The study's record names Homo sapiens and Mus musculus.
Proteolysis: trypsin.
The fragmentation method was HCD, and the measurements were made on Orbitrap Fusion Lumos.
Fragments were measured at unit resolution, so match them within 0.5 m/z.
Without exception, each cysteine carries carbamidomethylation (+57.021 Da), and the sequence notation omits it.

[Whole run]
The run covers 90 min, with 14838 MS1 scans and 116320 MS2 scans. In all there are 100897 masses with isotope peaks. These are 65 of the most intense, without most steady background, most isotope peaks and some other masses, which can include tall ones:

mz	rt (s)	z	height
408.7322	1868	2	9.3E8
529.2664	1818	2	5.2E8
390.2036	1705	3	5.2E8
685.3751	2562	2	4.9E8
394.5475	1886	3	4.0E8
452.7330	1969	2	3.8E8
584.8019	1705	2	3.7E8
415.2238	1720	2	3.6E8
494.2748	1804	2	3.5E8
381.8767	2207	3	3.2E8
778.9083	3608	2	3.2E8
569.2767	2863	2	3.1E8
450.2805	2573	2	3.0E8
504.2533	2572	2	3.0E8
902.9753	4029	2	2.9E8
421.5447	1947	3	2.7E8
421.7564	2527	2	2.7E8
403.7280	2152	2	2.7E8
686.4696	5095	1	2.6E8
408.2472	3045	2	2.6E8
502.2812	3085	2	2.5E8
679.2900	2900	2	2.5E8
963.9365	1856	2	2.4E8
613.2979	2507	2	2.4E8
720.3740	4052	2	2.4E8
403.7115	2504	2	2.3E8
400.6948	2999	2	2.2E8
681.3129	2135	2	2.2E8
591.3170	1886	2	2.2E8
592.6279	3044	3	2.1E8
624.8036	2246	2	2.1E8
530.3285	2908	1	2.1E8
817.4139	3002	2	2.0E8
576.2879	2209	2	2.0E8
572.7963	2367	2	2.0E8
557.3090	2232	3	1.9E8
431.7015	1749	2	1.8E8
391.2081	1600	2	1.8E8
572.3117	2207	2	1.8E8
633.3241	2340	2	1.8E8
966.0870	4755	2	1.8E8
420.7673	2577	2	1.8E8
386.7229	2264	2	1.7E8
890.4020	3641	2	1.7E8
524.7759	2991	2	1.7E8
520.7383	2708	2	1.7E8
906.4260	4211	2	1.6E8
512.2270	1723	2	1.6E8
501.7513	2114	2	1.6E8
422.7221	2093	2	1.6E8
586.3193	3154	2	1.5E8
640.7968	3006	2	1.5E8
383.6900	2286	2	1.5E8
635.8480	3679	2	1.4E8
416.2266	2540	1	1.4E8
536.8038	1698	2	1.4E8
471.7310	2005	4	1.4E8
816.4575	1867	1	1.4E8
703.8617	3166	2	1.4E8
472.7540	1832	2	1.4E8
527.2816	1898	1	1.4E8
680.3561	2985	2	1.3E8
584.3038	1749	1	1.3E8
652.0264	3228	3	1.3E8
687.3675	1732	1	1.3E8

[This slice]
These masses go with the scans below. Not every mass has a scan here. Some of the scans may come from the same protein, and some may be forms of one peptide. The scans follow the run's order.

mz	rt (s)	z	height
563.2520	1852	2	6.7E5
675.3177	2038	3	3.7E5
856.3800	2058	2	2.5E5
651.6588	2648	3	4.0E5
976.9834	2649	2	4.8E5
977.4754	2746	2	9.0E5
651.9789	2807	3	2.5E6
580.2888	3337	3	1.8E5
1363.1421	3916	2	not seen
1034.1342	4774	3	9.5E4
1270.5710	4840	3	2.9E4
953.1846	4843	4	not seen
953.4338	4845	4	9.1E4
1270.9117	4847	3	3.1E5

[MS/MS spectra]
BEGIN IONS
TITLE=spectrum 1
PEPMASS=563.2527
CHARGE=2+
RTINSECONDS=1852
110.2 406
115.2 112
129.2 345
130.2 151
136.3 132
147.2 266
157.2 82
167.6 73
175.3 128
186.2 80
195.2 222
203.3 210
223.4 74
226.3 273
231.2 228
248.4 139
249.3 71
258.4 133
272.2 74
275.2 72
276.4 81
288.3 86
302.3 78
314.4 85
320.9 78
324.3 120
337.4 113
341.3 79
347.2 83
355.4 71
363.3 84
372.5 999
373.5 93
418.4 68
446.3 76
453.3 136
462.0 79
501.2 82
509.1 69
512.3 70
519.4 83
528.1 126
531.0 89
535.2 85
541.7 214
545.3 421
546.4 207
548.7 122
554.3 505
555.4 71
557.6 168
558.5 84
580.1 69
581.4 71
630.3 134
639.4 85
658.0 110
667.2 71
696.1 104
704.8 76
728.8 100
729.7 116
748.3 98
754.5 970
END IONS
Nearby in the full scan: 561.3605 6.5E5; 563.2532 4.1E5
Annotation: 372.5: y3, 754.5: b6, 554.3: precursor-H2O++, 129.2: y1-H2O, 147.2: y1, 195.2: b2, 453.3: b4, 324.3: b3, 337.4: y5++, 373.5: y3 13C, 639.4: b5, 275.2: y2, 355.4: y3-NH3
Peptide call: HGEEWDPQK
Match confidence: near certain
From: Sperm-associated antigen 7 (Spag7, Q7TNE3)

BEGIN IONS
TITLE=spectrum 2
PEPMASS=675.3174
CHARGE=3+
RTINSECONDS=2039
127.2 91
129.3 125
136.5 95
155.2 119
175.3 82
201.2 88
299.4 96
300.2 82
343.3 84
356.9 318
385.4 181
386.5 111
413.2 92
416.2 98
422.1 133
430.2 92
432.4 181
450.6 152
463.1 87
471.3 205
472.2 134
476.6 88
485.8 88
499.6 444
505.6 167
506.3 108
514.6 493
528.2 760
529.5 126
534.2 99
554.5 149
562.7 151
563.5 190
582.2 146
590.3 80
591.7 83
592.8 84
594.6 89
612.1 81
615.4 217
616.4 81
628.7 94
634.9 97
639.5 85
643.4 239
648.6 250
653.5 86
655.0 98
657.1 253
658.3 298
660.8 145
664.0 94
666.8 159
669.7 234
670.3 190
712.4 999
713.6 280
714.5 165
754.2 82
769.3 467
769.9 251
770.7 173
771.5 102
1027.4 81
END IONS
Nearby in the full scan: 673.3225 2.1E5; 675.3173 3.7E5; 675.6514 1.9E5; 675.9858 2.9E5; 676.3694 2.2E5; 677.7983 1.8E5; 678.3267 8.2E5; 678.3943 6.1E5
Annotation: 712.4: y8, 528.2: y6, 514.6: b11++, 769.3: y9, 499.6: y11++, 356.9: y8++, 713.6: y8 13C, 657.1: b14++, 643.4: b6, 669.7: precursor-H2O+++, 615.4: y7, 471.3: y5, 385.4: y9++, 628.7: b13++, 485.8: b10++, 591.7: y13++, 175.3: y1, 1027.4: b11, 616.4: y7 13C
Peptide call: QGDRGEAGAQGPMGPSGPAGAR
Match confidence: near certain
From: Collagen alpha-1(II) chain (Col2a1, P28481)

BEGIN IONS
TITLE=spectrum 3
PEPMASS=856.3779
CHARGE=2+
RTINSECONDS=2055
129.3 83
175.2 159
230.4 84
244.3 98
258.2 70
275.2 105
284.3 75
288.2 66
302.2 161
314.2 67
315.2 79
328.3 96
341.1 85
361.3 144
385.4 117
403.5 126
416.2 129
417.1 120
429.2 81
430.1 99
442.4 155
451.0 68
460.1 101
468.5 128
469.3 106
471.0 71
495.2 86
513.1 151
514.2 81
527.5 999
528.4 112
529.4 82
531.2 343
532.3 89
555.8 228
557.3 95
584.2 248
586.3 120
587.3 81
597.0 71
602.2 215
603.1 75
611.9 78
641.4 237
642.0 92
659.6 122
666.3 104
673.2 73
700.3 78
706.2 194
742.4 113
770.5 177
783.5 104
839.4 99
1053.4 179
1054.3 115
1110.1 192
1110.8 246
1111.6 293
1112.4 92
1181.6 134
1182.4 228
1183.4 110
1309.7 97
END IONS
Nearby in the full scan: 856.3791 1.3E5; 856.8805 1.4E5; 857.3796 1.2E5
Annotation: 527.5: y11++, 531.2: b6, 584.2: b7-H2O, 1110.8: y12, 641.4: b8-H2O, 555.8: y12++, 602.2: b7, 706.2: y16++, 1053.4: y11, 770.5: y8, 302.2: b3, 175.2: y1, 442.4: b5-H2O, 361.3: y3, 1181.6: y13, 403.5: b4, 586.3: y6, 1054.3: y11 13C, 460.1: b5, 1309.7: y15, 532.3: b6 13C, 284.3: b3-H2O, 603.1: b7 13C, 673.2: y7, 471.0: y10++
Peptide call: DGETGAAGP[+15.9949]P[+15.9949]GPSGPAGER
Match confidence: toss-up
Alternative assignments: DGETGAAGPP[+15.9949]GP[+15.9949]SGPAGER [long shot]
The doubt is over which residue is modified.
From: Collagen alpha-1(II) chain (Col2a1, P28481), if the peptide is right

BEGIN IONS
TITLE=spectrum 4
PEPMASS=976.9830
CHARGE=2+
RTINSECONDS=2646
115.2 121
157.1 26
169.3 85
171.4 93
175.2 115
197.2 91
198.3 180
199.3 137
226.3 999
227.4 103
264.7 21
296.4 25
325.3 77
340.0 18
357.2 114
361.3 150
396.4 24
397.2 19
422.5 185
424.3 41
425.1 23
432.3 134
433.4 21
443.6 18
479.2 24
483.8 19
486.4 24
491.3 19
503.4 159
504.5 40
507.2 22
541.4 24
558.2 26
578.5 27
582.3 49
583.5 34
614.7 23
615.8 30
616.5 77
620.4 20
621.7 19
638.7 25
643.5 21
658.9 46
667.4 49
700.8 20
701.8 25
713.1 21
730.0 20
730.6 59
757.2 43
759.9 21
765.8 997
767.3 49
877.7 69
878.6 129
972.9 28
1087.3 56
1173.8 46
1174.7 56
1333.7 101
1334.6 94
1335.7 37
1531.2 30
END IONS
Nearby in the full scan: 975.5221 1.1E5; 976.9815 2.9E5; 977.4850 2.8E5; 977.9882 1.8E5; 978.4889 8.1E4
Annotation: 765.8: y15++, 503.4: y5 or b5-H2O, 361.3: y3, 199.3: b2, 432.3: y4, 175.2: y1, 1333.7: y13, 1334.6: y13 13C, 171.4: a2, 616.5: y6, 730.6: y7, 667.4: y13++, 1173.8: y12, 424.3: b4, 578.5: y12-H2O++, 296.4: b3, 486.4: y5-NH3, 396.4: a4, 433.4: y4 13C
Peptide call: VVPQPVCSNGGQNLAAGER
Match confidence: near certain
From: Cyclic nucleotide-gated channel beta-1 (Cngb1, E1AZ71)

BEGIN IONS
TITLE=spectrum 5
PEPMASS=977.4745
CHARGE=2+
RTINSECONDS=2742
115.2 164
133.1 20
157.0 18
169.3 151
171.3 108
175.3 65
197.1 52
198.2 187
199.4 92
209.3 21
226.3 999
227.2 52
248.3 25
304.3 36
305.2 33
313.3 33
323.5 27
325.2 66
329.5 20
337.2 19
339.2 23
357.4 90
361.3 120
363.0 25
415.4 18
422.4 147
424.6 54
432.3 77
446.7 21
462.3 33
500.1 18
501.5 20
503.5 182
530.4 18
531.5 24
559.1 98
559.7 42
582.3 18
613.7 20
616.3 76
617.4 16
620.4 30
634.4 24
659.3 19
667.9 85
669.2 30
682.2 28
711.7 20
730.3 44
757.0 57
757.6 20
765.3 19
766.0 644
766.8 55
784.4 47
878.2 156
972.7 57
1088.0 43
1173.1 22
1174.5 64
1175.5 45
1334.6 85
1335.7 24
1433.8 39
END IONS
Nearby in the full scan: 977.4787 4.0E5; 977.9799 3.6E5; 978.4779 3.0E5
Against scan 4, this peptide measures about 0.98 Da heavier. Recurring here: that scan's b4, y1, y3, y4, y6, y7 and y15++.
Annotation: 766.0: y15++, 503.5: y5 or b5-H2O, 361.3: y3, 171.3: a2, 1334.6: y13, 667.9: y13++, 432.3: y4, 616.3: y6, 175.3: y1, 1174.5: y12, 972.7: y10, 424.6: b4, 1175.5: y12 13C, 730.3: y7, 304.3: y2, 620.4: b6, 1335.7: y13 13C, 617.4: y6 13C
Peptide call: VVPQPVCSN[+0.9840]GGQNLAAGER
Match confidence: very likely
From: Cyclic nucleotide-gated channel beta-1 (Cngb1, E1AZ71)

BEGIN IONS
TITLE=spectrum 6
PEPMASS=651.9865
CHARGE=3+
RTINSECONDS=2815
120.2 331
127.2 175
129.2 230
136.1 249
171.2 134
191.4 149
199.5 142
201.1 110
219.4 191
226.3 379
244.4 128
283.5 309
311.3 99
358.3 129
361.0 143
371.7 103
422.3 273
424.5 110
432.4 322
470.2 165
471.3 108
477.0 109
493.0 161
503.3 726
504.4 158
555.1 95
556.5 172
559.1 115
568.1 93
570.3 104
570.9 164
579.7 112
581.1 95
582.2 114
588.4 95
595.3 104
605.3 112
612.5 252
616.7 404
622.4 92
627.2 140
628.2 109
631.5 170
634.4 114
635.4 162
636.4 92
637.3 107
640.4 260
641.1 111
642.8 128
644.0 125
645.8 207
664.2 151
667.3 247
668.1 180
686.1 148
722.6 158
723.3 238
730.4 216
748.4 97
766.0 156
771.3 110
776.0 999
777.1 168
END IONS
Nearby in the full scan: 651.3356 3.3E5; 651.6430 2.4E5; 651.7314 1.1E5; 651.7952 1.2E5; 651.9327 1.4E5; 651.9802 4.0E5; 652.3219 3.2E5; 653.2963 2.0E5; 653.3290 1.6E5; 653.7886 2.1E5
Same neutral mass as scan 5, at another charge. The peaks in common include that scan's y4, y6, y7 and y15++.
Annotation: 503.3: y5, 616.7: y6, 432.4: y4, 730.4: y7, 504.4: y5 13C, 766.0: y15++, 171.2: a2
Peptide call: VVPQPVCSN[+0.9840]GGQNLAAGER
Match confidence: likely
Alternative assignments: VVPQPVCSNGGQ[+0.9840]NLAAGER [long shot]
The doubt is over which residue is modified.
From: Cyclic nucleotide-gated channel beta-1 (Cngb1, E1AZ71), if the peptide is right

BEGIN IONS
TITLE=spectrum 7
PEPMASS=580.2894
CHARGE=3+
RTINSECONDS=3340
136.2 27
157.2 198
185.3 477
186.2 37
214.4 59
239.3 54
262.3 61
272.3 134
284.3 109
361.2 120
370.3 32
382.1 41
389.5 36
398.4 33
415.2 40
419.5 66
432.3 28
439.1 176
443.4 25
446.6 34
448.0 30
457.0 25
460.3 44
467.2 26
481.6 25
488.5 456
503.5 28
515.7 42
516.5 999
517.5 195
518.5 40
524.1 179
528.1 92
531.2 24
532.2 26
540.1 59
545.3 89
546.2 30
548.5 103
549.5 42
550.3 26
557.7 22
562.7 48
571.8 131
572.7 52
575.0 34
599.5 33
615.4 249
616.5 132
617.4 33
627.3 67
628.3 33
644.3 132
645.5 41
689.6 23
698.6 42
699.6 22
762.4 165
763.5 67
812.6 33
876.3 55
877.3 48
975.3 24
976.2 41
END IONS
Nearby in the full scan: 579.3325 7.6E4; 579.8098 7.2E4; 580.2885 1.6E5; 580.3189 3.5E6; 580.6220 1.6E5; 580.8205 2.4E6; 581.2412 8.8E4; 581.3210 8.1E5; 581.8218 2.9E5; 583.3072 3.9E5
Annotation: 516.5: y10++, 488.5: y9++, 524.1: b11++, 439.1: b9++, 136.2: Imm-Y, 443.4: b5
Peptide call: GGAKETYGIVAQAHAHE
Match confidence: toss-up
From: Echinoderm microtubule-associated protein-like 3 (EML3, Q32P44, Homo sapiens), if the peptide is right

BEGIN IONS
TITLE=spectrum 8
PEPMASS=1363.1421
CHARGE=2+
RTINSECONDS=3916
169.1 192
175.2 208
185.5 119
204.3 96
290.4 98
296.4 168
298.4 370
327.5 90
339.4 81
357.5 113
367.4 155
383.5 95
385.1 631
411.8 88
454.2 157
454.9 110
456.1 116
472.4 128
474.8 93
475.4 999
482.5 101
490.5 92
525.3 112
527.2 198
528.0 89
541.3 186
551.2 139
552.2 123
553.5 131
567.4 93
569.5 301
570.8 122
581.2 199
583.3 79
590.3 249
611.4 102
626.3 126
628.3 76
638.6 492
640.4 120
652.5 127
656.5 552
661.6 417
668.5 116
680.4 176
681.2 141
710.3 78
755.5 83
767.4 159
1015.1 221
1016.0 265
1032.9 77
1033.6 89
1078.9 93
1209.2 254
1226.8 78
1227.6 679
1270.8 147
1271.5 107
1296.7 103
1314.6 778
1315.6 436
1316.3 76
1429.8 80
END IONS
Annotation: 475.4: y4, 1314.6: y12, 656.5: b7, 638.6: b7-H2O, 1315.6: y12 13C, 661.6: y6, 569.5: b6, 590.3: y5, 175.2: y1, 541.3: a6, 1270.8: y24++, 551.2: b6-H2O, 185.5: b2, 1296.7: y12-H2O, 290.4: y2, 1078.9: y20++, 1429.8: y13, 628.3: a7
Peptide call: ALSPAESPVVAWSDPTTPQEADGQDR picked at isotope +1
Match confidence: very likely
From: Cyclic nucleotide-gated channel beta-1 (Cngb1, E1AZ71)

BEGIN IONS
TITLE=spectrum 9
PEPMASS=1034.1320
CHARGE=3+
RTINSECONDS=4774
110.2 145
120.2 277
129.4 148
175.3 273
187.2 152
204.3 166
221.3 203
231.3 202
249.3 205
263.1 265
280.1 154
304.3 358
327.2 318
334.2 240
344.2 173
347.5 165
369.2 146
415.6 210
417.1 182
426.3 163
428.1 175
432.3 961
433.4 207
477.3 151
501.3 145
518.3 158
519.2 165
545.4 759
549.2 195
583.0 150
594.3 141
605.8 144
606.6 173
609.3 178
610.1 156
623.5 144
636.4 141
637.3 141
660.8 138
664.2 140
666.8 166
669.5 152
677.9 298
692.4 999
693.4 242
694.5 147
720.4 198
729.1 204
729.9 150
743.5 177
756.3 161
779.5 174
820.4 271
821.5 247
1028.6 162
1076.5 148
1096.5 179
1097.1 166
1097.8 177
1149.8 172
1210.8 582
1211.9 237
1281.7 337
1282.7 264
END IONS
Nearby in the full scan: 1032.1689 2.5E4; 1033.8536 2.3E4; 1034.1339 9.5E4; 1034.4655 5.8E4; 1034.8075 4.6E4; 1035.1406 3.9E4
Annotation: 692.4: y5, 432.3: y3, 545.4: y4, 1210.8: y9, 304.3: y2, 1281.7: y10, 120.2: Imm-F, 175.3: y1, 820.4: y6, 1282.7: y10 13C, 693.4: y5 13C, 334.2: a3, 1211.9: y9 13C, 433.4: y3 13C, 249.3: b2, 221.3: a2, 720.4: b6-H2O, 1096.5: y8, 743.5: b13++, 477.3: b4, 110.2: Imm-H
Peptide call: FTLDCTHPVEDGIM[+15.9949]DAANFEQFLQER picked at isotope +1
Match confidence: likely
Alternative assignments: FTLDCTHPVEDGIM[+15.9949]DAAN[+0.9840]FEQFLQER [long shot]
The 1 Da shift has two readings: isotope or deamidation.
From: Large ribosomal subunit protein eL22 (Rpl22, P67984)

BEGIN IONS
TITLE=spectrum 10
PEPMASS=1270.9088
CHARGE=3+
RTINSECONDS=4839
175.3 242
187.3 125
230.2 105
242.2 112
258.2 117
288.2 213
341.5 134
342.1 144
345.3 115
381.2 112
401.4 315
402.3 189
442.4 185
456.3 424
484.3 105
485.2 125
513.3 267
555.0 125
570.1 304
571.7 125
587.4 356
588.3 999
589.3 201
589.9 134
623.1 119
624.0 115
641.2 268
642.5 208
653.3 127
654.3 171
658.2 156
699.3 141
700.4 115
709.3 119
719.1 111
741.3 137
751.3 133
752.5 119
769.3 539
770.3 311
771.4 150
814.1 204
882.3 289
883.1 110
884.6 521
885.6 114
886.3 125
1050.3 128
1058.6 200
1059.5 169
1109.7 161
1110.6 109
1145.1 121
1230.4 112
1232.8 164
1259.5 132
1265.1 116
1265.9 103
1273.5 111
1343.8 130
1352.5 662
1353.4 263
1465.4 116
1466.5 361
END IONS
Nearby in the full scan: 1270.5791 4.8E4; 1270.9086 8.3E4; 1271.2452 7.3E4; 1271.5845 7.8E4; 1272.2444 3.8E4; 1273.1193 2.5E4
Annotation: 1352.5: y26++, 769.3: b8, 884.6: y7, 456.3: b4, 587.4: y4, 401.4: y3, 770.3: b8 13C, 570.1: b6, 882.3: b9, 641.2: b7, 513.3: b5, 175.3: y1, 288.2: y2, 1058.6: y20++, 751.3: b8-H2O, 1265.1: precursor-H2O+++, 1465.4: y28++, 885.6: y7 13C
Peptide call: DPDQGGAQIPEPCGTGDPGSAEASGTQ[+0.9840]DTEPSLWLLR
Match confidence: toss-up
Alternative assignments: DPDQGGAQIPEPCGTGDPGSAEASGTQDTEPSLWLLR picked at isotope +1 [long shot]
The 1 Da shift has two readings: isotope or deamidation.
From: Cyclic nucleotide-gated channel beta-1 (Cngb1, E1AZ71), if the peptide is right

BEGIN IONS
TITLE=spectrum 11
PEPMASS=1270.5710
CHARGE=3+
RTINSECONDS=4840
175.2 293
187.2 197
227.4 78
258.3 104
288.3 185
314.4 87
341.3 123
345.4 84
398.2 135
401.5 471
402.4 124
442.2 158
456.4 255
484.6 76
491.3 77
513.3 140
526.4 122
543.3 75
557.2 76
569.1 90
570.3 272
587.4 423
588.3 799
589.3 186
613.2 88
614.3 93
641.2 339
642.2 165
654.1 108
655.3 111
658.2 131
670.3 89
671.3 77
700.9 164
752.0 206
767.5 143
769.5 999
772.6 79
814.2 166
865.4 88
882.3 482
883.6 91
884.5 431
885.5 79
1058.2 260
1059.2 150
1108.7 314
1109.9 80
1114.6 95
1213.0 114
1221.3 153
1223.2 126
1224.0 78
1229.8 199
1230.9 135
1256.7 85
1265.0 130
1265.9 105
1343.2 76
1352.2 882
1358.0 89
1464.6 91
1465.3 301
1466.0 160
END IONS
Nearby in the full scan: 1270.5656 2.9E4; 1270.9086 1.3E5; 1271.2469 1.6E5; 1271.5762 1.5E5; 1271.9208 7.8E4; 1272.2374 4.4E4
Annotation: 769.5: b8, 882.3: b9, 401.5: y3, 884.5: y7, 587.4: y4, 641.2: b7, 1108.7: b11, 175.2: y1, 570.3: b6, 1058.2: y20++, 456.4: b4, 1229.8: y10, 288.3: y2, 642.2: b7 13C, 513.3: b5, 1230.9: y10 13C, 1265.0: precursor-H2O+++, 1223.2: y24++, 402.4: y3 13C, 1114.6: y9, 1464.6: y28++, 1358.0: y11, 865.4: b9-NH3, 1109.9: b11 13C, 885.5: y7 13C
Peptide call: DPDQGGAQIPEPCGTGDPGSAEASGTQDTEPSLWLLR
Match confidence: near certain
From: Cyclic nucleotide-gated channel beta-1 (Cngb1, E1AZ71)

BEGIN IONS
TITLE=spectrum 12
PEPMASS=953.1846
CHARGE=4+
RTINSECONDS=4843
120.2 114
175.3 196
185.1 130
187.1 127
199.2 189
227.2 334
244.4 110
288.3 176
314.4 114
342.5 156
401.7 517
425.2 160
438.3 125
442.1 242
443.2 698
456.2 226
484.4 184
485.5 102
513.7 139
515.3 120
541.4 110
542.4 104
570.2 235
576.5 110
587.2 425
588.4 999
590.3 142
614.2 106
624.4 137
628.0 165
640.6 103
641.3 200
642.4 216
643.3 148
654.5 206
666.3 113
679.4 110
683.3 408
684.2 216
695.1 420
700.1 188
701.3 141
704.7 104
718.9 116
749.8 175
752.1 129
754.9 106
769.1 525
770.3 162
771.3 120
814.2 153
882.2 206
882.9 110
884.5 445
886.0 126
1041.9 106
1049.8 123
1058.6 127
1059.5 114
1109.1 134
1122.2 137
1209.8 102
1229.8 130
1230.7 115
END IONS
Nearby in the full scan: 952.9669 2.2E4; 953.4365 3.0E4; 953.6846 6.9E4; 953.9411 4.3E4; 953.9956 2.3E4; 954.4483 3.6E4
Same neutral mass as scan 11, at another charge and at about the same time. The peaks in common include that scan's b7, b8, b9, y1, y2, y4, y7 and y10.
Annotation: 443.2: y7++, 769.1: b8, 884.5: y7, 587.2: y4, 683.3: b13++ or y5-NH3, 570.2: b6, 456.2: b4, 882.2: b9, 641.3: b7, 175.3: y1, 288.3: y2, 770.3: b8 13C, 1229.8: y10, 185.1: a2, 1230.7: y10 13C, 679.4: y11++
Peptide call: DPDQGGAQIPEPCGTGDPGSAEASGTQDTEPSLWLLR
Match confidence: very likely
From: Cyclic nucleotide-gated channel beta-1 (Cngb1, E1AZ71)

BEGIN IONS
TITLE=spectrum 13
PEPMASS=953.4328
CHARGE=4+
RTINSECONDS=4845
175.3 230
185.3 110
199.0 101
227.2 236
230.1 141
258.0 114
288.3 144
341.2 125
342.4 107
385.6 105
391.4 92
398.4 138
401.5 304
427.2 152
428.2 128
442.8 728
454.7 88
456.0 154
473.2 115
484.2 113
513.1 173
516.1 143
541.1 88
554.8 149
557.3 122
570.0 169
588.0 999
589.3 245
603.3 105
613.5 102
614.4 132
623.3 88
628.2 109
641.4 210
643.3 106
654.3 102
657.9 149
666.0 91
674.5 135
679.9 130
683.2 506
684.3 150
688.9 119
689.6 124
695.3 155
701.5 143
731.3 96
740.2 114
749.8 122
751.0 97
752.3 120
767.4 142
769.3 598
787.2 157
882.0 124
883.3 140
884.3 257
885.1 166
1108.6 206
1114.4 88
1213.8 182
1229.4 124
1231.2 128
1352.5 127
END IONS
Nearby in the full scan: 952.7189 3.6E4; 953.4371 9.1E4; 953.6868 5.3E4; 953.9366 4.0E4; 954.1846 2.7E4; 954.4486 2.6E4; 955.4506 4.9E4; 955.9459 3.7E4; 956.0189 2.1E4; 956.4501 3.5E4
Annotation: 442.8: y7++, 769.3: b8, 683.2: b13++, 401.5: y3, 175.3: y1, 641.4: b7, 1108.6: b11, 513.1: b5, 288.3: y2, 679.9: y11++, 1352.5: y26++, 752.3: b8-NH3, 623.3: b7-H2O
Peptide call: DPDQGGAQIPEPCGTGDPGSAEASGTQ[+0.9840]DTEPSLWLLR
Match confidence: toss-up
From: Cyclic nucleotide-gated channel beta-1 (Cngb1, E1AZ71), if the peptide is right

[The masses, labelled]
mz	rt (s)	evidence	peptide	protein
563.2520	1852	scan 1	HGEEWDPQK	Spag7
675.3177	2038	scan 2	QGDRGEAGAQGPMGPSGPAGAR	Col2a1
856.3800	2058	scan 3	DGETGAAGP[+15.9949]P[+15.9949]GPSGPAGER (uncertain)	Col2a1, if the peptide is right
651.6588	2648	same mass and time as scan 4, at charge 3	VVPQPVCSNGGQNLAAGER	Cngb1
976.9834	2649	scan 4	VVPQPVCSNGGQNLAAGER	Cngb1
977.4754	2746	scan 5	VVPQPVCSN[+0.9840]GGQNLAAGER	Cngb1
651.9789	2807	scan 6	VVPQPVCSN[+0.9840]GGQNLAAGER (uncertain)	Cngb1, if the peptide is right
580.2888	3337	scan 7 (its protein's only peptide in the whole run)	GGAKETYGIVAQAHAHE (uncertain)	EML3, if the peptide is right (rests on one peptide)
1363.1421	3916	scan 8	ALSPAESPVVAWSDPTTPQEADGQDR picked at isotope +1	Cngb1
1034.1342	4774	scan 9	FTLDCTHPVEDGIM[+15.9949]DAANFEQFLQER picked at isotope +1 (uncertain)	Rpl22
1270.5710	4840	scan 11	DPDQGGAQIPEPCGTGDPGSAEASGTQDTEPSLWLLR	Cngb1
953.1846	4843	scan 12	DPDQGGAQIPEPCGTGDPGSAEASGTQDTEPSLWLLR	Cngb1
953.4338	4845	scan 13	DPDQGGAQIPEPCGTGDPGSAEASGTQ[+0.9840]DTEPSLWLLR (only a guess)	Cngb1, if the peptide is right
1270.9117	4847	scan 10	DPDQGGAQIPEPCGTGDPGSAEASGTQ[+0.9840]DTEPSLWLLR (uncertain)	Cngb1, if the peptide is right

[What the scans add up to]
- Scans 4, 5, 8, 11 and 12: 3 peptides of Cyclic nucleotide-gated channel beta-1 (Cngb1, E1AZ71). These scans cover residues 145-200 and 603-628 of its 1325 residues. Scans 6, 10 and 13 may belong here too.